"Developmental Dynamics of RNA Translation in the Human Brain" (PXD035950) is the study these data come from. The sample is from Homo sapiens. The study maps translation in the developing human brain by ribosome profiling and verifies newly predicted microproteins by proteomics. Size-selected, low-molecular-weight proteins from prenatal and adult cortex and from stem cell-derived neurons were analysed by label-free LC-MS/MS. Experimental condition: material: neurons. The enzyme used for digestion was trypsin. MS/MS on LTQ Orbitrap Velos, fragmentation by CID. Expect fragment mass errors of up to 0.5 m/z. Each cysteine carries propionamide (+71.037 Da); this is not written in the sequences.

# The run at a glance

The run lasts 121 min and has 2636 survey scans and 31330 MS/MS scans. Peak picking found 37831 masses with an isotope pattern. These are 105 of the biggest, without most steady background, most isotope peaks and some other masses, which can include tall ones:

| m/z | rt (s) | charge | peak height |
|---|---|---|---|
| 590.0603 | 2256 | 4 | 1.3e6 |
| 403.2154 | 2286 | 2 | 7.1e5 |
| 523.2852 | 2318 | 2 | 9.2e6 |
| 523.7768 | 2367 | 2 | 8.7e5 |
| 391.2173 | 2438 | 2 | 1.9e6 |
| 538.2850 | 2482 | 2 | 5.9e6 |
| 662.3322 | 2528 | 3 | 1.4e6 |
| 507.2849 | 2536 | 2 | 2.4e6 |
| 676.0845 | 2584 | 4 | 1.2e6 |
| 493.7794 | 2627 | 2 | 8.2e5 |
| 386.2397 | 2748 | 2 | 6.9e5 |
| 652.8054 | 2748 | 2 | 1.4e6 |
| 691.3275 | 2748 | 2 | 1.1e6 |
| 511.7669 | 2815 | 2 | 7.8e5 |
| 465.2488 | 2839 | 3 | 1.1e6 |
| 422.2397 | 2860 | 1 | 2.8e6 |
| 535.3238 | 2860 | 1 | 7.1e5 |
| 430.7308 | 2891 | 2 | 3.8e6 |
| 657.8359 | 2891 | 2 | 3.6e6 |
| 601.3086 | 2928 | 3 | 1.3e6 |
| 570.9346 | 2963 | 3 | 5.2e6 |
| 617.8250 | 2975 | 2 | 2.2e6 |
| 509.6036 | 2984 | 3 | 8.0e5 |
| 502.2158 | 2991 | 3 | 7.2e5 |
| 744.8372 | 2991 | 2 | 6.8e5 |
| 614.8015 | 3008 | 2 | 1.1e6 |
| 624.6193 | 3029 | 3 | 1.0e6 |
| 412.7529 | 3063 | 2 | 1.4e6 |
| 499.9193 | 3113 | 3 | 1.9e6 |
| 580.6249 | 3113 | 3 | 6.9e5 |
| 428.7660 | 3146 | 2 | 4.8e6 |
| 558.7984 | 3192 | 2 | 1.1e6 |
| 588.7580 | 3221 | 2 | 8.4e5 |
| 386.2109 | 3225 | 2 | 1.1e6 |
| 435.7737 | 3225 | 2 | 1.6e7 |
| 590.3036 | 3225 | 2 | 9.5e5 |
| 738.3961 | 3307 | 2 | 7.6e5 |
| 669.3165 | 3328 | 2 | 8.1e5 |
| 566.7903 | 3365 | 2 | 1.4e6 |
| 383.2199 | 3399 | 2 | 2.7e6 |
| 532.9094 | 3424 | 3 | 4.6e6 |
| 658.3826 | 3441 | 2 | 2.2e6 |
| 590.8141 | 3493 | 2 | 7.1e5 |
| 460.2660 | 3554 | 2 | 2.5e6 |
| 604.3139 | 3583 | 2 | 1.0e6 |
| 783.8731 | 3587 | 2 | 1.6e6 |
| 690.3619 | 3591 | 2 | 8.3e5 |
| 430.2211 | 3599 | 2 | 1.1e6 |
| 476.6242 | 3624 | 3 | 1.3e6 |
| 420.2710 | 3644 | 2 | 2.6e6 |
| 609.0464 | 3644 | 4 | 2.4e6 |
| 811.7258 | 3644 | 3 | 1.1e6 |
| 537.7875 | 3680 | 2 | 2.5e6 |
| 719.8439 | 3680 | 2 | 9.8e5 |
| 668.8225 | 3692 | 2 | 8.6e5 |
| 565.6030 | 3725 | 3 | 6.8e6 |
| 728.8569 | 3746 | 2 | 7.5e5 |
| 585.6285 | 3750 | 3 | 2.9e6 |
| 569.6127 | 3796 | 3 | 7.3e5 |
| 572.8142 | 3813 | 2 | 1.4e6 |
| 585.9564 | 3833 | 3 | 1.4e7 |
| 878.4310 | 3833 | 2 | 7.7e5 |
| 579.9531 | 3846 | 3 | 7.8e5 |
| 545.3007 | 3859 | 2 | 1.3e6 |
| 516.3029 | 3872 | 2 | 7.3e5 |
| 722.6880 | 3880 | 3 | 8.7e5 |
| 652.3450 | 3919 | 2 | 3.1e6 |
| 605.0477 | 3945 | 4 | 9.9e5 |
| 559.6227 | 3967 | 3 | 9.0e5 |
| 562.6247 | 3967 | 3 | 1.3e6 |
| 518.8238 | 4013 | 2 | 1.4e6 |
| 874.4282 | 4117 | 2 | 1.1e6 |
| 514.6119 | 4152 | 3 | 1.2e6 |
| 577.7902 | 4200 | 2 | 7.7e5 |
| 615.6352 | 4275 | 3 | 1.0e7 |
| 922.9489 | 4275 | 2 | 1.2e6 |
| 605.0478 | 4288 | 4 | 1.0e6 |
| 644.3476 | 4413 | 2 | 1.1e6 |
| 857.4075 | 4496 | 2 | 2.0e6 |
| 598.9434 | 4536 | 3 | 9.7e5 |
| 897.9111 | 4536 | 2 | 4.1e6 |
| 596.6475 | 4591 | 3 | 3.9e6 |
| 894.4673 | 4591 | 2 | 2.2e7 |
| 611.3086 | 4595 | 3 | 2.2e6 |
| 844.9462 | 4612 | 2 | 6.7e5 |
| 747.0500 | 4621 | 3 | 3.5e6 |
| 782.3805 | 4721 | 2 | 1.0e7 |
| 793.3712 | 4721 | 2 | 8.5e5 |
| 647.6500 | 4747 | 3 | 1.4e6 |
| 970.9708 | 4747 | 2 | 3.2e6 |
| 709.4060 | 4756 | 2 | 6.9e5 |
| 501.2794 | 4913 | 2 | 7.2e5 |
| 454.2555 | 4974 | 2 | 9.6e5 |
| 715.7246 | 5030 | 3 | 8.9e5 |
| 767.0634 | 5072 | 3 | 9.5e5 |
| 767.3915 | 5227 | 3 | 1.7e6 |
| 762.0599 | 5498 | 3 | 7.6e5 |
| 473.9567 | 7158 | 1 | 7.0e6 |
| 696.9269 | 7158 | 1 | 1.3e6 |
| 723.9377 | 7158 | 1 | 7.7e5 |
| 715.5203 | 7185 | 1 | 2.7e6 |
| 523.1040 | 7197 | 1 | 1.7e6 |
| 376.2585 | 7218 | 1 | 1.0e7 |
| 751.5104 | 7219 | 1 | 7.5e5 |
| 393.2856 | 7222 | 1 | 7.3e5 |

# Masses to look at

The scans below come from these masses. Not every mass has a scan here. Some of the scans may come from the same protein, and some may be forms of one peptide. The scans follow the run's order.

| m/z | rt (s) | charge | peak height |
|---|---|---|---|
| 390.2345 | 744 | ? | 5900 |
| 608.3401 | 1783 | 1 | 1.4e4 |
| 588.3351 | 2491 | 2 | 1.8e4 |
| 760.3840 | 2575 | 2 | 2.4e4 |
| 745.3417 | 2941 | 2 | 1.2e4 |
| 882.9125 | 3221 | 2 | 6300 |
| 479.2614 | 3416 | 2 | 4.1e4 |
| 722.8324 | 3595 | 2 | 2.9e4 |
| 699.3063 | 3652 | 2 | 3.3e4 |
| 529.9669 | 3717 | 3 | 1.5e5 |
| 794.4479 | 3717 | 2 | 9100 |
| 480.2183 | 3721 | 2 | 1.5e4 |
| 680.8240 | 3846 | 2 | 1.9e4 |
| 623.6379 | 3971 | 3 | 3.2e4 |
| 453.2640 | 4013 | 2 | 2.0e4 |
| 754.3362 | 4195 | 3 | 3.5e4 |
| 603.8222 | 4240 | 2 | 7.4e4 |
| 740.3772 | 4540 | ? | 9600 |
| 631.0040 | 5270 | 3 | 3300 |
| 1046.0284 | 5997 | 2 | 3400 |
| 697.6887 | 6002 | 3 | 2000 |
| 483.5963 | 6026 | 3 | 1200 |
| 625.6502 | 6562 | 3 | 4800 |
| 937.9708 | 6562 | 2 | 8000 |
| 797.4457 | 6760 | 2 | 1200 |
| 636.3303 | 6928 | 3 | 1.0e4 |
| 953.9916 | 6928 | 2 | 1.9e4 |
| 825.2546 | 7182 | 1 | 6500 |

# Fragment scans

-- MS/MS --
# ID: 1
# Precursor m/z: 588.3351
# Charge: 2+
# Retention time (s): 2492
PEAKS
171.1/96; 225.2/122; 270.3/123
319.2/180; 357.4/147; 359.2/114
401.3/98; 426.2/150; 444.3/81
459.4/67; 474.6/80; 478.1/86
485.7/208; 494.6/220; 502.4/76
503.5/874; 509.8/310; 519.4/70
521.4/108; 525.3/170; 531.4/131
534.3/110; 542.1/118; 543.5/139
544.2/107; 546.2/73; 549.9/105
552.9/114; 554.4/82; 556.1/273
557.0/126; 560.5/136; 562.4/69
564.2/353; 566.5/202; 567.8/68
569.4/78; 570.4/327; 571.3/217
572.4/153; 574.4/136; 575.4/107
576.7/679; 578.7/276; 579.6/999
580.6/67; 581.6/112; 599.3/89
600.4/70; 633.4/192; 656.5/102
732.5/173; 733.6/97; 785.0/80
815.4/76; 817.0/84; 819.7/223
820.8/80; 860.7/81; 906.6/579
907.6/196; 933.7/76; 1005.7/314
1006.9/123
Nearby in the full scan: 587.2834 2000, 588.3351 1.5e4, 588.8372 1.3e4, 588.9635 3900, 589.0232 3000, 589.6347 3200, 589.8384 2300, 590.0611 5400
Call: AVVSSVNTVATK - 99%
Peak assignments: 519.4 y5; 633.4 y6; 732.5 y7; 819.7 y8; 906.6 y9; 1005.7 y10; 503.5 y10²⁺; 552.9 y11²⁺; 171.1 b2; 270.3 b3; 357.4 b4; 444.3 b5; 543.5 b6; 502.4 y5-NH3; 579.6 prec-H2O²⁺; 733.6 y7+i; 820.8 y8+i; 907.6 y9+i; 1006.9 y10+i

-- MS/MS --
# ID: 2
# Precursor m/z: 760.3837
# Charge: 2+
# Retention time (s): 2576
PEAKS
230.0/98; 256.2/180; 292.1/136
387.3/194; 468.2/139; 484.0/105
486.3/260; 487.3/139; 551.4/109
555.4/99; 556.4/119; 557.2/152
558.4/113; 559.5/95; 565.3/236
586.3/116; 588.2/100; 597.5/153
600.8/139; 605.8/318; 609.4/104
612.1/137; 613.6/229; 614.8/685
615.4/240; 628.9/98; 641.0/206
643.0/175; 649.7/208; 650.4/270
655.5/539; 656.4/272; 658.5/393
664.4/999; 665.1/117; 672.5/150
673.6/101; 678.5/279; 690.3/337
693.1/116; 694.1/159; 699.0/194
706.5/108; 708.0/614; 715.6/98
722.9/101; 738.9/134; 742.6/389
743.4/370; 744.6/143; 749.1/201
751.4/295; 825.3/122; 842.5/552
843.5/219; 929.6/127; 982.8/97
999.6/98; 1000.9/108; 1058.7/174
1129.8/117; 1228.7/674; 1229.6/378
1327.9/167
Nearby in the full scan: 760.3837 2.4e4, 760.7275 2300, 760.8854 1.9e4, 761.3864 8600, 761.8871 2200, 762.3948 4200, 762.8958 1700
Call: TKEQANAVSEAVVSS - 99%
Peak assignments: 292.1 y3; 678.5 y7; 230.0 b2; 558.4 b5; 672.5 b6; 842.5 b8; 929.6 b9; 1058.7 b10; 1129.8 b11; 1228.7 b12; 614.8 b12²⁺; 1327.9 b13; 664.4 b13²⁺; 708.0 b14²⁺; 655.5 b6-NH3 or b13-H2O²⁺; 751.4 prec-H2O²⁺; 843.5 b8+i; 1229.6 b12+i

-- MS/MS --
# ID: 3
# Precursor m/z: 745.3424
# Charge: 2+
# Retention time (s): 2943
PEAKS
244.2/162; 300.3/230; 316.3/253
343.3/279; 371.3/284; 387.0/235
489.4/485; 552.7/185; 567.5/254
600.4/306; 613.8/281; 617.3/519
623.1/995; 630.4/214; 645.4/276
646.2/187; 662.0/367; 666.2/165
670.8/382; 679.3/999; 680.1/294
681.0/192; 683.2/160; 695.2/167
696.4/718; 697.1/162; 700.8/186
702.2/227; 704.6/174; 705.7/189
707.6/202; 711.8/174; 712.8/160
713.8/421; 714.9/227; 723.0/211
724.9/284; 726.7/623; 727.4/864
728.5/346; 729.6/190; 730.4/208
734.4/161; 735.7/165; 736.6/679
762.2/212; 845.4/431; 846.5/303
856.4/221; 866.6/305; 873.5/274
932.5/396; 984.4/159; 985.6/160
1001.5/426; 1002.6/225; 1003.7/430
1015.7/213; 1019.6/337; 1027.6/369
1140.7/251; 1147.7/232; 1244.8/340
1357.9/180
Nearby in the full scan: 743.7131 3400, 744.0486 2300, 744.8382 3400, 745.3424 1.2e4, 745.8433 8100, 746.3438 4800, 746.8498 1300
Call: NVEQSSDLQDQLN - 99%
Peak assignments: 489.4 y4; 617.3 y5; 730.4 y6; 845.4 y7; 932.5 y8; 1019.6 y9; 1147.7 y10; 343.3 b3; 645.4 b6; 873.5 b8; 1001.5 b9; 1244.8 b11; 856.4 b8-NH3; 984.4 b9-NH3; 736.6 prec-H2O²⁺; 846.5 y7+i; 1002.6 b9+i

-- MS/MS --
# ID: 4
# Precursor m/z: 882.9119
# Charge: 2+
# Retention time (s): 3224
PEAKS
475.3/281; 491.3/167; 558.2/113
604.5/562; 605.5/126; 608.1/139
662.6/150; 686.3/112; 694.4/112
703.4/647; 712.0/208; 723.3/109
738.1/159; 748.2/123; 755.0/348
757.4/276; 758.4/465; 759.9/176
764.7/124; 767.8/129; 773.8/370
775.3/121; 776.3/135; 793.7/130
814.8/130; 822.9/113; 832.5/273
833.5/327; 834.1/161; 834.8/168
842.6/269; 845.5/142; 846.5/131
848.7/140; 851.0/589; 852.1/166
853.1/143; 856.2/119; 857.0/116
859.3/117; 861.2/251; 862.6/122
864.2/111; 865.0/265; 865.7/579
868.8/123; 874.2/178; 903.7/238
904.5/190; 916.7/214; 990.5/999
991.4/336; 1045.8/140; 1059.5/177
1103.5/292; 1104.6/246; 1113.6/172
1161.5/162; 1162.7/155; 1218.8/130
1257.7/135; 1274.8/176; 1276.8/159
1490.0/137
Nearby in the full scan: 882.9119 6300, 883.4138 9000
Call: AM(ox)GSQGNLSAEVEQATR - 99%
Peak assignments: 475.3 y4; 604.5 y5; 703.4 y6; 832.5 y7; 990.5 y9; 1103.5 y10; 1274.8 y12; 773.8 y15²⁺; 491.3 b5; 775.3 b8; 1161.5 b12; 1257.7 y12-NH3; 757.4 b8-H2O; 758.4 b8-NH3; 845.5 b9-NH3; 874.2 prec-H2O²⁺; 605.5 y5+i; 991.4 y9+i; 1104.6 y10+i

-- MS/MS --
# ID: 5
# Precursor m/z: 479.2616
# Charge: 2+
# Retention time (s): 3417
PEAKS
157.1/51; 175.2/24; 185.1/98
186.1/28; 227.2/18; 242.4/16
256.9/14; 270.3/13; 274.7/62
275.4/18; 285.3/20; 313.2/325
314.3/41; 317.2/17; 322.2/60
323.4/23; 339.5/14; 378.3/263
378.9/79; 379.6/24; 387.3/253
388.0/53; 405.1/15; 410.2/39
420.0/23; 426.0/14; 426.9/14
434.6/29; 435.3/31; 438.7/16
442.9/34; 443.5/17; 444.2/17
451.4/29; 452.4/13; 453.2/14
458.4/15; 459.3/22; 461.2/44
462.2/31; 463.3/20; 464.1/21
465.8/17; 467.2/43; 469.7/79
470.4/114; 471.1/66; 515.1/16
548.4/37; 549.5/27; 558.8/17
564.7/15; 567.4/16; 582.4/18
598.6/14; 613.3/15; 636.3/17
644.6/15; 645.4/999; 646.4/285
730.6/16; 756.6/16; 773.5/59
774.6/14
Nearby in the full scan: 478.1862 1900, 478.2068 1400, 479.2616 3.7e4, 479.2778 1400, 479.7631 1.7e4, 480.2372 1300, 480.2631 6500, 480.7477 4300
Call: ALQPPEFR - 99%
Peak assignments: 175.2 y1; 322.2 y2; 451.4 y3; 548.4 y4; 274.7 y4²⁺; 645.4 y5; 773.5 y6; 387.3 y6²⁺; 185.1 b2; 313.2 b3; 410.2 b4; 378.3 y6-H2O²⁺; 285.3 a3; 470.4 prec-H2O²⁺; 646.4 y5+i; 774.6 y6+i

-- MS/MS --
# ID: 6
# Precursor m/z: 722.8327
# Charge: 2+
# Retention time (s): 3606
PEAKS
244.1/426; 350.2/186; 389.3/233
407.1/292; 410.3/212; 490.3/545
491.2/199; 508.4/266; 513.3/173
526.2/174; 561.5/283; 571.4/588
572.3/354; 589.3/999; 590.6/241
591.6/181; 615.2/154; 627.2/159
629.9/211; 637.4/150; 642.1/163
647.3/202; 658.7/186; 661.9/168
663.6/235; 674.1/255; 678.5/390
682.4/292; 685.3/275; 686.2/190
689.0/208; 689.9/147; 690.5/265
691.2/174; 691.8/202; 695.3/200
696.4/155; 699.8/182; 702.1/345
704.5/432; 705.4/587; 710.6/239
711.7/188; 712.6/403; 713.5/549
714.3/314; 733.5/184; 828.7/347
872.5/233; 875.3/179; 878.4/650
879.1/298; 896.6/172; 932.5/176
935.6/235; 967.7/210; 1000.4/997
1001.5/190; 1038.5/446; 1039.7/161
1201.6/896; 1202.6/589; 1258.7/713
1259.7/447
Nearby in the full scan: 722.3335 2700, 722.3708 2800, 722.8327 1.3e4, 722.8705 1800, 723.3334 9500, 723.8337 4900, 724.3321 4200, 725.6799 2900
Call: IHVYGYSM(ox)AYGPA - 99%
Peak assignments: 244.1 y3; 407.1 y4; 712.6 y7; 875.3 y8; 932.5 y9; 350.2 b3; 513.3 b4; 733.5 b6; 1038.5 b9; 1201.6 b10; 1258.7 b11; 678.5 b12²⁺; 389.3 y4-H2O; 713.5 prec-H2O²⁺; 1039.7 b9+i; 1202.6 b10+i; 1259.7 b11+i

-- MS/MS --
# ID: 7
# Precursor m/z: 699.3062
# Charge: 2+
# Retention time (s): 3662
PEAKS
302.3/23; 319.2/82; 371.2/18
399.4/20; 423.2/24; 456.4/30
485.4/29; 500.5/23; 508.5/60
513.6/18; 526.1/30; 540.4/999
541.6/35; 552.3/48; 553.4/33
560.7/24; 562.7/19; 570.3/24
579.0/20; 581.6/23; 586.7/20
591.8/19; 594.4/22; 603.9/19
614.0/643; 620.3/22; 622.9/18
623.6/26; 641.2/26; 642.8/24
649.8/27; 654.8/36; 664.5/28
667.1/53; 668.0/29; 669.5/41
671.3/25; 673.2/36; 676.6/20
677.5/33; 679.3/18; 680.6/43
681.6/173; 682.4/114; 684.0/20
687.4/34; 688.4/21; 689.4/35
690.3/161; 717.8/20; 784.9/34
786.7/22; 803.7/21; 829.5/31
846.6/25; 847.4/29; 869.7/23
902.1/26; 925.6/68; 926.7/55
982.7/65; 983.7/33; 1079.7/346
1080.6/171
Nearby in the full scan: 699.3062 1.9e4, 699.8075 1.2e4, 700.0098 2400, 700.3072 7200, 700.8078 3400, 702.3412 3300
Call: GNFPGPFEEEM(ox)K - 99%
Peak assignments: 681.6 y5; 925.6 y7; 982.7 y8; 1079.7 y9; 540.4 y9²⁺; 614.0 y10²⁺; 319.2 b3; 846.6 b8; 664.5 y5-NH3; 302.3 b3-NH3; 399.4 b4-NH3; 456.4 b5-NH3; 829.5 b8-NH3; 690.3 prec-H2O²⁺; 983.7 y8+i; 1080.6 y9+i

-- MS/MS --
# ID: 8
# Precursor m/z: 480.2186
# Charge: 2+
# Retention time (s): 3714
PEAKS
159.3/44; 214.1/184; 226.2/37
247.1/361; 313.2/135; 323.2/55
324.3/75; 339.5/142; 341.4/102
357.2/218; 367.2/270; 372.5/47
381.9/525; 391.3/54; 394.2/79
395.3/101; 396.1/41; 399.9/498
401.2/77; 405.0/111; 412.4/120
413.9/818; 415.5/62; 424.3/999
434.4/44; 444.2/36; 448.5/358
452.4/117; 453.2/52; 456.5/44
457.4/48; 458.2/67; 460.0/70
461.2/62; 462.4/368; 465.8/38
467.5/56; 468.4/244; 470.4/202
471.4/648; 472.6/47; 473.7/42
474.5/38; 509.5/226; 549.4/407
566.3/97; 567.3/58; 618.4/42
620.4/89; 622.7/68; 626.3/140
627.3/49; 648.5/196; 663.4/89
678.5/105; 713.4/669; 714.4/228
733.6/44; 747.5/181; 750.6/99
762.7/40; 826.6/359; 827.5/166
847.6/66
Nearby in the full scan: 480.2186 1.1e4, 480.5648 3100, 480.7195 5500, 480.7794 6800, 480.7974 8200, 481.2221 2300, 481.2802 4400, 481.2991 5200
Call: WHELM(ox)LD - 95%
Peak assignments: 247.1 y2; 394.2 y3; 324.3 b2; 566.3 b4; 713.4 b5; 357.2 b5²⁺; 826.6 b6; 413.9 b6²⁺; 618.4 y5-H2O; 471.4 prec-H2O²⁺; 714.4 b5+i; 827.5 b6+i

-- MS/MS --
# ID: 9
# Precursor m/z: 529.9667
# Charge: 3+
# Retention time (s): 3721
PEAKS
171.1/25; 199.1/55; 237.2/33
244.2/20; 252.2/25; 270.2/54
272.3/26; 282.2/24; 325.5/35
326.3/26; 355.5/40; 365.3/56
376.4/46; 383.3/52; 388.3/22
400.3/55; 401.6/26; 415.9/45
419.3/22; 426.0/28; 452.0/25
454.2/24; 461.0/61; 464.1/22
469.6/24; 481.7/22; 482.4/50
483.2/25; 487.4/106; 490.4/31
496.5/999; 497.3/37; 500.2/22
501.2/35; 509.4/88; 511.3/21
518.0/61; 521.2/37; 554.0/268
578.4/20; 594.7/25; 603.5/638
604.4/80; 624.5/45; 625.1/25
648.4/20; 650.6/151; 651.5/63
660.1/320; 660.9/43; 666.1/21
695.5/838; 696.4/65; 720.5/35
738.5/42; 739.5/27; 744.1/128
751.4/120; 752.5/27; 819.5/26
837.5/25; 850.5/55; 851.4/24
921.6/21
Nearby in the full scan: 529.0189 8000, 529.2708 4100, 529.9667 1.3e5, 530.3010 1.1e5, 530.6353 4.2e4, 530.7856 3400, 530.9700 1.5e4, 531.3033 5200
Call: TPALVNAAVTYSKPR - 99%
Peak assignments: 272.3 y2; 400.3 y3; 487.4 y4; 751.4 y6; 850.5 y7; 921.6 y8; 554.0 y10²⁺; 603.5 y11²⁺; 660.1 y12²⁺; 695.5 y13²⁺; 744.1 y14²⁺; 199.1 b2; 270.2 b3; 482.4 b5; 738.5 b8; 837.5 b9; 365.3 b4-H2O; 578.4 b6-H2O; 819.5 b9-H2O; 496.5 y14³⁺ or y9²⁺; 752.5 y6+i; 851.4 y7+i

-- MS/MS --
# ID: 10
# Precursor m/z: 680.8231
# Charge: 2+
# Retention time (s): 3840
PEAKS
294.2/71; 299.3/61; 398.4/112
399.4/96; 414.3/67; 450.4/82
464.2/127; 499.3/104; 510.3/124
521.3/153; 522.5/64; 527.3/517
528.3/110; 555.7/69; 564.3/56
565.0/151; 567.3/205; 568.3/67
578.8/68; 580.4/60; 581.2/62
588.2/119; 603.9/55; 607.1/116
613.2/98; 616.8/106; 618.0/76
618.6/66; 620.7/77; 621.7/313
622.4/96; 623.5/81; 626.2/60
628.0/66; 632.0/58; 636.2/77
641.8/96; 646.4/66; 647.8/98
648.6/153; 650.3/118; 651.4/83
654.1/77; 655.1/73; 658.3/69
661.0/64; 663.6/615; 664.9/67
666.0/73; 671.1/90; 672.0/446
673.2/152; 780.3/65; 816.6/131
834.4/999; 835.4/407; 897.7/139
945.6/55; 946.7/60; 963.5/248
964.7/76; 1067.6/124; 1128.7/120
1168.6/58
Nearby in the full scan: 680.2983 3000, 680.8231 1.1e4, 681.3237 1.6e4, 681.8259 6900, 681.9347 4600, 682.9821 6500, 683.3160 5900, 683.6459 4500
Call: ALNVEPDGTGLTC - 99%
Peak assignments: 294.2 y2; 464.2 y4; 622.4 y6; 834.4 y8; 963.5 y9; 299.3 b3; 398.4 b4; 527.3 b5; 1067.6 b11; 1168.6 b12; 510.3 b5-NH3; 499.3 a5; 672.0 prec-H2O²⁺; 528.3 b5+i; 835.4 y8+i

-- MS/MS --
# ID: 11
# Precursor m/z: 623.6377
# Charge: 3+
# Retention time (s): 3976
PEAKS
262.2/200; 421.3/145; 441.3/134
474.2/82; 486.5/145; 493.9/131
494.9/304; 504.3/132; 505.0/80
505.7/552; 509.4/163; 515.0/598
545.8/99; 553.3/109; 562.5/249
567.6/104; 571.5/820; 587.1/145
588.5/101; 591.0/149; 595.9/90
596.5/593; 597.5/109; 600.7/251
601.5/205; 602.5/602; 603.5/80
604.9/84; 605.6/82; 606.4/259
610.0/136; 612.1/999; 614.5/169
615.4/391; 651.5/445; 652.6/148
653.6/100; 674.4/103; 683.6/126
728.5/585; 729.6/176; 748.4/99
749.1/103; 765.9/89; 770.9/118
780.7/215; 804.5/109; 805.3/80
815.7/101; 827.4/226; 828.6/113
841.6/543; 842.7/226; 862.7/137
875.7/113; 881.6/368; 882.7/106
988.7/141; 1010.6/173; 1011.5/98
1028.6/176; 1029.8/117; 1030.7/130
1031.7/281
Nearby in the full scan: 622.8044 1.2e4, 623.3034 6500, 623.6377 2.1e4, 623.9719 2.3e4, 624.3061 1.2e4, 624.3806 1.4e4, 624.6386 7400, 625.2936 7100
Call: KEDLELIM(ox)TEM(ox)EISR - 99%
Peak assignments: 262.2 y2; 504.3 y4; 651.5 y5; 881.6 y7; 441.3 y7²⁺; 1028.6 y8; 515.0 y8²⁺; 571.5 y9²⁺; 749.1 y12²⁺; 615.4 b5; 728.5 b6; 841.6 b7; 988.7 b8; 494.9 b8²⁺; 610.0 b10²⁺; 804.5 b13²⁺; 683.6 b11²⁺ or y11-H2O²⁺; 652.6 y5+i; 729.6 b6+i; 842.7 b7+i; 882.7 y7+i; 1029.8 y8+i

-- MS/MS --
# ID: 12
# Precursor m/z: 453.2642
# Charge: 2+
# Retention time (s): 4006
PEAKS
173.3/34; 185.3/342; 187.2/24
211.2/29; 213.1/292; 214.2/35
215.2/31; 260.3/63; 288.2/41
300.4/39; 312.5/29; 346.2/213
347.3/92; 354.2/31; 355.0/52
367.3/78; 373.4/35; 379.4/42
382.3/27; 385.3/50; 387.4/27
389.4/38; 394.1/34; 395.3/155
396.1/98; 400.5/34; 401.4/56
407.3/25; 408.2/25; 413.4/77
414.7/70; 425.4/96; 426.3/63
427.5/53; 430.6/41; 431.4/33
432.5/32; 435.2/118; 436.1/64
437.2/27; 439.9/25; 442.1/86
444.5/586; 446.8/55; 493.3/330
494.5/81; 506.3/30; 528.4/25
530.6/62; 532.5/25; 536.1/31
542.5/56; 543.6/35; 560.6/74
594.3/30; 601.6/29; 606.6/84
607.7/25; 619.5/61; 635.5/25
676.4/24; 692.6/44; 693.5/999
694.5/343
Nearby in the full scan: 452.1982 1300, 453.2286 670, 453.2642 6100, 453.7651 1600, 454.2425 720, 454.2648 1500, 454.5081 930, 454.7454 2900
Call: LVSIFGNR - 95%
Peak assignments: 346.2 y3; 493.3 y4; 606.6 y5; 693.5 y6; 213.1 b2; 300.4 b3; 413.4 b4; 560.6 b5; 395.3 b4-H2O; 542.5 b5-H2O; 185.3 a2; 444.5 prec-H2O²⁺; 494.5 y4+i; 607.7 y5+i; 694.5 y6+i

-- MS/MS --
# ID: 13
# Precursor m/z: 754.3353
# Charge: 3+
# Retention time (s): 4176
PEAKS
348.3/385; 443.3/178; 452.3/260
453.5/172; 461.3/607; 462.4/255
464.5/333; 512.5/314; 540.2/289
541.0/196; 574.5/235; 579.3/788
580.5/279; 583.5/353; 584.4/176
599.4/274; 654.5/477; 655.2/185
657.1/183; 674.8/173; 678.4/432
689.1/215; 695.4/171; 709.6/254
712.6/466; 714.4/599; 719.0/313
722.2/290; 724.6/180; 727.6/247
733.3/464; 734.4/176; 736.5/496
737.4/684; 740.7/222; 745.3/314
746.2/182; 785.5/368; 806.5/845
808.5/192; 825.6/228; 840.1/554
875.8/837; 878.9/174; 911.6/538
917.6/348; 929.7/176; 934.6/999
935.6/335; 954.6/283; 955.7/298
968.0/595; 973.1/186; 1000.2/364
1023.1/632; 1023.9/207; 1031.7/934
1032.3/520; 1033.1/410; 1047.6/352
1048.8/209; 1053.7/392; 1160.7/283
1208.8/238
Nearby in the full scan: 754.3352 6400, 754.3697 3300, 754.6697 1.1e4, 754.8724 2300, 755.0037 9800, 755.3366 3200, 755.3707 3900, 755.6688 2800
Call: AQQLAAELEVEMM(diox)ADM(ox)YNR - 60%; or AQQLAAELEVEM(diox)MADM(ox)YNR - 25%
The peaks do not settle the modification site.
Peak assignments, assuming the first: 452.3 y3; 599.4 y4; 714.4 y5; 785.5 y6; 654.5 y10²⁺; 719.0 y11²⁺; 840.1 y13²⁺; 875.8 y14²⁺; 1031.7 y17²⁺; 512.5 b5; 583.5 b6; 712.6 b7; 825.6 b8; 954.6 b9; 1053.7 b10; 808.5 b8-NH3; 584.4 b6+i

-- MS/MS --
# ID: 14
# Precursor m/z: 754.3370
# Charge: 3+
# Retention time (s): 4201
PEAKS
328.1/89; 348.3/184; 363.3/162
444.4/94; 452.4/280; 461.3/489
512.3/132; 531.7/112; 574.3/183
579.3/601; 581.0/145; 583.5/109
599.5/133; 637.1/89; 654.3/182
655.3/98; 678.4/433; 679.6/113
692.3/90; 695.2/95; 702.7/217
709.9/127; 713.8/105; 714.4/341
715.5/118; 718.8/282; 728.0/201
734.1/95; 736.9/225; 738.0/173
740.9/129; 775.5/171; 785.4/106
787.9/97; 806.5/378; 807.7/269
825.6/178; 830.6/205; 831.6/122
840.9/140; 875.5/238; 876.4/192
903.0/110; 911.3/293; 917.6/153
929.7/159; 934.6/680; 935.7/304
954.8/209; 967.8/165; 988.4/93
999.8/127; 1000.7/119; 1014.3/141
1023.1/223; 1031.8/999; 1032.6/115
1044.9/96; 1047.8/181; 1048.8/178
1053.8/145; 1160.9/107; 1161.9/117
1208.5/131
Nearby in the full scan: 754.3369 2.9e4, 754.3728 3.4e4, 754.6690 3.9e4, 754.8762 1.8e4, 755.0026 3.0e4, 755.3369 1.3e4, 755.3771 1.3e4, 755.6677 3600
Call: AQQLAAELEVEMM(diox)ADM(ox)YNR - 50%; or AQQLAAELEVEM(diox)MADM(ox)YNR - 35%
The peaks do not settle the modification site.
Peak assignments, assuming the first: 452.4 y3; 599.5 y4; 714.4 y5; 785.4 y6; 1208.5 y9; 654.3 y10²⁺; 718.8 y11²⁺; 775.5 y12²⁺; 875.5 y14²⁺; 911.3 y15²⁺; 967.8 y16²⁺; 1031.8 y17²⁺; 328.1 b3; 512.3 b5; 583.5 b6; 825.6 b8; 954.8 b9; 1053.8 b10; 715.5 y5+i

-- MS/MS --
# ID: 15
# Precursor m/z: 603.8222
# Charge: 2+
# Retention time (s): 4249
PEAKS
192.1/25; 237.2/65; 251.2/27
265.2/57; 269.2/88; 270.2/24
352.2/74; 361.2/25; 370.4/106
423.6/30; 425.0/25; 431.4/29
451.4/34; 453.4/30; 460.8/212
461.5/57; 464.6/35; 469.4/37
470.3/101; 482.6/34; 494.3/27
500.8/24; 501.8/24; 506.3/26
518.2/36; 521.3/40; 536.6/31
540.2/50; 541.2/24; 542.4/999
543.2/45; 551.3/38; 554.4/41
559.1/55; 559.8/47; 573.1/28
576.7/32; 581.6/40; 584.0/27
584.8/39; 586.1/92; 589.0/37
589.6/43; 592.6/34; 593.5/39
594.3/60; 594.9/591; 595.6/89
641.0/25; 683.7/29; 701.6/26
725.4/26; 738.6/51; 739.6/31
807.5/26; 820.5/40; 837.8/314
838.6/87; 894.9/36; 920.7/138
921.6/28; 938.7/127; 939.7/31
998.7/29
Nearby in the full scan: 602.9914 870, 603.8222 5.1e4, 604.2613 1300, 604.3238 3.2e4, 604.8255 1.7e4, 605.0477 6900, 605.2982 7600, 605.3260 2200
Compared with scan 9, the neutral mass is about 381.25 Da lighter. The peaks in common include that scan's b5, b8 and b9. Moved by the same mass: that scan's y6 to 370.4 (y3 here), y7 to 469.4 (y4 here).
Call: TPALVNAAVTYS - 99%
Peak assignments: 269.2 y2; 370.4 y3; 469.4 y4; 725.4 y7; 482.6 b5; 738.6 b8; 837.8 b9; 938.7 b10; 451.4 y4-H2O; 593.5 y6-H2O; 807.5 y8-NH3; 464.6 b5-H2O; 820.5 b9-NH3; 920.7 b10-H2O or y9-NH3; 594.9 prec-H2O²⁺; 739.6 b8+i; 838.6 b9+i; 939.7 b10+i

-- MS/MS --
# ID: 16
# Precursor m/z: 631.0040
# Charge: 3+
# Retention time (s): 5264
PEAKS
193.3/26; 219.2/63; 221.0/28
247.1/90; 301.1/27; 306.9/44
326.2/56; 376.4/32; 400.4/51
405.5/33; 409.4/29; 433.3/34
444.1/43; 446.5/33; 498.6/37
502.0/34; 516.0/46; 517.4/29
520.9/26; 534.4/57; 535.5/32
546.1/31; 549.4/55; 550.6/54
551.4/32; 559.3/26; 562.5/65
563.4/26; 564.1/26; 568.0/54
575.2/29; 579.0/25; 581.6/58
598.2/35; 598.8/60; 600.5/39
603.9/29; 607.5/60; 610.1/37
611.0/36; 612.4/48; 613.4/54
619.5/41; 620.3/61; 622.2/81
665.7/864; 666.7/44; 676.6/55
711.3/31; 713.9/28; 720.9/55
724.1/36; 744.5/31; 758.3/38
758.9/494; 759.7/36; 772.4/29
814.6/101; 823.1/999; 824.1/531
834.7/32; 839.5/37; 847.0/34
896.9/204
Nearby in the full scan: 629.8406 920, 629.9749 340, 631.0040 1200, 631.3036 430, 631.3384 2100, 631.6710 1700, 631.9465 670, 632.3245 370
Call: VFEGEPGNKVNLAELFK - 98%
Peak assignments: 607.5 y5; 834.7 y7; 665.7 y12²⁺; 823.1 y15²⁺; 896.9 y16²⁺; 247.1 b2; 376.4 b3; 433.3 b4; 562.5 b5; 563.4 b5+i

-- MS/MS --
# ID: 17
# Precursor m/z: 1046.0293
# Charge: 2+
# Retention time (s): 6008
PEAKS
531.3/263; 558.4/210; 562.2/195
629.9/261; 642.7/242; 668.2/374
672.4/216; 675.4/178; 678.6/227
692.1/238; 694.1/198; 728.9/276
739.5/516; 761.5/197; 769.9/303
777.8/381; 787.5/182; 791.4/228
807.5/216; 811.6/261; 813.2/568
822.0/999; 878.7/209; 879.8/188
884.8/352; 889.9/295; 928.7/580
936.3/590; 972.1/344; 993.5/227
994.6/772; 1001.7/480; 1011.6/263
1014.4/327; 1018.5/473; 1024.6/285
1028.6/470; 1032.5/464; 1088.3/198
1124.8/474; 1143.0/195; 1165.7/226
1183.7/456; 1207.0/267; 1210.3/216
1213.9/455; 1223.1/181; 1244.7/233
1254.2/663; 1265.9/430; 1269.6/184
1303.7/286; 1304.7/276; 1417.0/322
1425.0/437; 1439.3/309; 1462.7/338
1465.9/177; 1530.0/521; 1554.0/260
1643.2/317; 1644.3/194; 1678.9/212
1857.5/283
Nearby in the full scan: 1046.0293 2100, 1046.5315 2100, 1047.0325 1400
Call: LLADPTGAFGKETDLLLDDS - 99%
Peak assignments: 675.4 y6; 791.4 y15²⁺; 1678.9 y16; 739.5 b8; 1417.0 b14; 1530.0 b15; 1643.2 b16; 878.7 b17²⁺; 936.3 b18²⁺; 1644.3 b16+i

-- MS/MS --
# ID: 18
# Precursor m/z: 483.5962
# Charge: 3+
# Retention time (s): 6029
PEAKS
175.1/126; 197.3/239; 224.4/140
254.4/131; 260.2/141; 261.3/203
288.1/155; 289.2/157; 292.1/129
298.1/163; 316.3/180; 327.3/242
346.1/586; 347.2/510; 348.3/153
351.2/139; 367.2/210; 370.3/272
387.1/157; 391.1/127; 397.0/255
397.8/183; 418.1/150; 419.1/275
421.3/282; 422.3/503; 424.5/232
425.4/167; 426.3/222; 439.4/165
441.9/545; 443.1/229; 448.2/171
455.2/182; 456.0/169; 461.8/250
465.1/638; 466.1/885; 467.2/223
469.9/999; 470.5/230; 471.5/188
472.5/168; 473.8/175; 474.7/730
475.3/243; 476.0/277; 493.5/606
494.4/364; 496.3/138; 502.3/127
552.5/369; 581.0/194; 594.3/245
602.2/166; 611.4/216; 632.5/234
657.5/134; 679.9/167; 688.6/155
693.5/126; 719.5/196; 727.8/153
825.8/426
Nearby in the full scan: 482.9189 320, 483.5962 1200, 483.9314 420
Call: LLDDSLVSIFGNR - 99%
Peak assignments: 175.1 y1; 289.2 y2; 346.1 y3; 493.5 y4; 397.0 y7²⁺; 422.3 b8²⁺; 552.5 b10²⁺; 581.0 b11²⁺; 475.3 y4-H2O; 469.9 b9-H2O²⁺

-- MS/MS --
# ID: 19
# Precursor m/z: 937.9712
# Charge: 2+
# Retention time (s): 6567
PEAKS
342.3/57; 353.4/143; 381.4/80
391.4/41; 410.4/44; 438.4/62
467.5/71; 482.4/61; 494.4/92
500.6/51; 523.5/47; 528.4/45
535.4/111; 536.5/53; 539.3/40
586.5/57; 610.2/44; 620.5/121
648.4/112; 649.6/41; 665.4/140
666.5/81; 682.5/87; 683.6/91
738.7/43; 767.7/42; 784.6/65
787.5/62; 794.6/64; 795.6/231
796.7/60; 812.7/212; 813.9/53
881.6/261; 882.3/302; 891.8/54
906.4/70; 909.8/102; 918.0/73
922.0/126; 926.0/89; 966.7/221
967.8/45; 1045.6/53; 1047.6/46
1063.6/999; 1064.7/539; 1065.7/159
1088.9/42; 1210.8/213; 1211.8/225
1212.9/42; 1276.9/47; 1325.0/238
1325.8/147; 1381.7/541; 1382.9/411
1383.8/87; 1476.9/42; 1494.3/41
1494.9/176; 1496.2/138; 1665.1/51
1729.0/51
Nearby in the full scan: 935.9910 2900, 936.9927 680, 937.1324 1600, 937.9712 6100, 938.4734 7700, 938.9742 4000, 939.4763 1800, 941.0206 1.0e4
Call: LPGLLGNFPGPFEEEMK - 99%
Peak assignments: 665.4 y5; 1063.6 y9; 1325.0 y11; 1381.7 y12; 1494.9 y13; 1665.1 y15; 881.6 y16²⁺; 381.4 b4; 494.4 b5; 812.7 b8; 1729.0 b16; 682.5 y12-H2O²⁺; 1476.9 y13-H2O; 353.4 a4; 784.6 a8; 648.4 y5-NH3 or b7-NH3; 909.8 b9 or y7; 966.7 b10 or y8; 1210.8 y10 or b12; 813.9 b8+i; 1064.7 y9+i; 1325.8 y11+i; 1382.9 y12+i

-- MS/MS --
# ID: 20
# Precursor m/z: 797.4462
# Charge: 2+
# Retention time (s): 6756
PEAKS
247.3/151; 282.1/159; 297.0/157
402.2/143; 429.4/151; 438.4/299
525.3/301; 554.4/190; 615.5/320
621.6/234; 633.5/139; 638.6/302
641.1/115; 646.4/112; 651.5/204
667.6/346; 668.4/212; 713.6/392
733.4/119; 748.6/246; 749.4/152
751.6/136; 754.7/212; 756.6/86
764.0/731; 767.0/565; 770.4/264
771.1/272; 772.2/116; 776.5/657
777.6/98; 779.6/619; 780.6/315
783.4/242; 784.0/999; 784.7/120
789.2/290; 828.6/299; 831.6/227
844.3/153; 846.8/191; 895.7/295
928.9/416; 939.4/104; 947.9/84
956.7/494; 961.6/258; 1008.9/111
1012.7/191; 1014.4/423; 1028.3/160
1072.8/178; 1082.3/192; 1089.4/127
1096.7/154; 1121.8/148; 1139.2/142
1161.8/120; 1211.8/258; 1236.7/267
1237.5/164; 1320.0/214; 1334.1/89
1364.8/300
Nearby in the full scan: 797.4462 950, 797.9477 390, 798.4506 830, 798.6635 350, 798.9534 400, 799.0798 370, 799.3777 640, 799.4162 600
Call: QILLGIQELLNEPN - 99%
Peak assignments: 828.6 y7; 956.7 y8; 525.3 b5; 638.6 b6; 895.7 b8; 1008.9 b9; 1121.8 b10; 1364.8 b12; 621.6 b6-NH3; 748.6 b7-H2O; 749.4 b7-H2O+i

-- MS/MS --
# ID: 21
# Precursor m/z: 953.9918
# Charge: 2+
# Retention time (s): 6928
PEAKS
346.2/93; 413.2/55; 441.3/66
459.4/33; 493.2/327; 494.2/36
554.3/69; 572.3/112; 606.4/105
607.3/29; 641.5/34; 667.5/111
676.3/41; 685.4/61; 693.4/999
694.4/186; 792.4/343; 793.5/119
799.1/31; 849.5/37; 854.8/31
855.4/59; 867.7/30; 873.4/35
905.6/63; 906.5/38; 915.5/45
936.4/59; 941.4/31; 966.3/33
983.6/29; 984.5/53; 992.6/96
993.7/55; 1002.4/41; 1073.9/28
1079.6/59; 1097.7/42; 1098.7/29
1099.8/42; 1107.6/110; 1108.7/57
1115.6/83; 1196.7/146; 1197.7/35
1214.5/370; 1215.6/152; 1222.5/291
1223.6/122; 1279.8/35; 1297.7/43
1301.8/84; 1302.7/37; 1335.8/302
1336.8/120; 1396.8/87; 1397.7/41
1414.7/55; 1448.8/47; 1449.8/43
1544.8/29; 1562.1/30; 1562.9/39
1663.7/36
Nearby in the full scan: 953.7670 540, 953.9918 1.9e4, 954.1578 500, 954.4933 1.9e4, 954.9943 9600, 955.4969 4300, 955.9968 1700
Relative to scan 12, the neutral mass is about 1001.46 Da heavier. Recurring here: that scan's y4, y5 and y6. Moved by the same mass: scan 12's b2 to 1214.5 (b11 here), b3 to 1301.8 (b12 here), b4 to 1414.7 (b13 here).
Call: ETDLLLDDSLVSIFGNR - 99%
Peak assignments: 493.2 y4; 606.4 y5; 693.4 y6; 792.4 y7; 905.6 y8; 992.6 y9; 1107.6 y10; 1222.5 y11; 1335.8 y12; 1448.8 y13; 459.4 b4; 572.3 b5; 685.4 b6; 915.5 b8; 1002.4 b9; 1115.6 b10; 1214.5 b11; 1301.8 b12; 1414.7 b13; 676.3 y6-NH3; 441.3 b4-H2O; 554.3 b5-H2O; 667.5 b6-H2O; 984.5 b9-H2O; 1097.7 b10-H2O; 1196.7 b11-H2O; 1396.8 b13-H2O; 346.2 b3 or y3; 494.2 y4+i; 607.3 y5+i; 694.4 y6+i; 793.5 y7+i; 906.5 y8+i; 993.7 y9+i; 1098.7 b10-H2O+i; 1108.7 y10+i; 1197.7 b11-H2O+i; 1215.6 b11+i; 1223.6 y11+i; 1302.7 b12+i; 1336.8 y12+i; 1397.7 b13-H2O+i; 1449.8 y13+i

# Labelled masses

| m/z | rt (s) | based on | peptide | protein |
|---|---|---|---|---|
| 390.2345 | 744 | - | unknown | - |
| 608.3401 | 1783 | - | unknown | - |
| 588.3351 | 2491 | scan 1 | AVVSSVNTVATK | SNCG |
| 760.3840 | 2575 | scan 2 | TKEQANAVSEAVVSS | SNCG |
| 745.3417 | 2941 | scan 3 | NVEQSSDLQDQLN | BORCS7 |
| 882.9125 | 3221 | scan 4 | AM(ox)GSQGNLSAEVEQATR | ATP6V1G2 |
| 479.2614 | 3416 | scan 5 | ALQPPEFR | VMA21 |
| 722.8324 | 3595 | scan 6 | IHVYGYSM(ox)AYGPA | PHPT1 |
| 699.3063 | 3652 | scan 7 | GNFPGPFEEEM(ox)K | ASAH1 |
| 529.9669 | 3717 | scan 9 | TPALVNAAVTYSKPR | ATP5MG |
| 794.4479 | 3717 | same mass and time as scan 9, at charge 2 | TPALVNAAVTYSKPR | ATP5MG |
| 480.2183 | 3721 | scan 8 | WHELM(ox)LD | ASAH1 |
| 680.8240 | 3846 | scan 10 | ALNVEPDGTGLTC | PRDX5 |
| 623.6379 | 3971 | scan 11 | KEDLELIM(ox)TEM(ox)EISR | HYPK |
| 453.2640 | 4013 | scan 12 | LVSIFGNR | PRDX5 |
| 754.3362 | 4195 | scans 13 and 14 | AQQLAAELEVEMM(diox)ADM(ox)YNR (site uncertain) | TIMM10 |
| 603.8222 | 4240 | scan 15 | TPALVNAAVTYS | ATP5MG |
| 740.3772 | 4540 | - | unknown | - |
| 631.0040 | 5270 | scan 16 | VFEGEPGNKVNLAELFK | PRDX5 |
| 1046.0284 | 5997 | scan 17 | LLADPTGAFGKETDLLLDDS | PRDX5 |
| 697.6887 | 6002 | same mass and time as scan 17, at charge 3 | LLADPTGAFGKETDLLLDDS | PRDX5 |
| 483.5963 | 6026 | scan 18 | LLDDSLVSIFGNR | PRDX5 |
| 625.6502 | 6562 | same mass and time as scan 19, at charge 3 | LPGLLGNFPGPFEEEMK | ASAH1 |
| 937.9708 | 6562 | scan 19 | LPGLLGNFPGPFEEEMK | ASAH1 |
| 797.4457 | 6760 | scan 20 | QILLGIQELLNEPN | UBE2I |
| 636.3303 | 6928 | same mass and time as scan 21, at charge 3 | ETDLLLDDSLVSIFGNR | PRDX5 |
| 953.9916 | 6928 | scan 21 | ETDLLLDDSLVSIFGNR | PRDX5 |
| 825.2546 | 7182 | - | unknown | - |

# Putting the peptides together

- Scans 1 and 2: 2 peptides of Gamma-synuclein (SNCG, O76070). These scans cover residues 59-80 of its 127 residues.
- Scans 7, 8 and 19: 3 peptides of Acid ceramidase (ASAH1, Q13510). These scans cover residues 62-68 and 101-117 of its 395 residues.
- Scans 9 and 15: 2 peptides of ATP synthase F(0) complex subunit g, mitochondrial (ATP5MG, O75964). These scans cover residues 12-26 of its 103 residues.
- Scans 10, 12, 16, 17, 18 and 21: 6 peptides of Peroxiredoxin-5, mitochondrial (PRDX5, P30044). These scans cover residues 67-83, 149-176 and 192-204 of its 214 residues.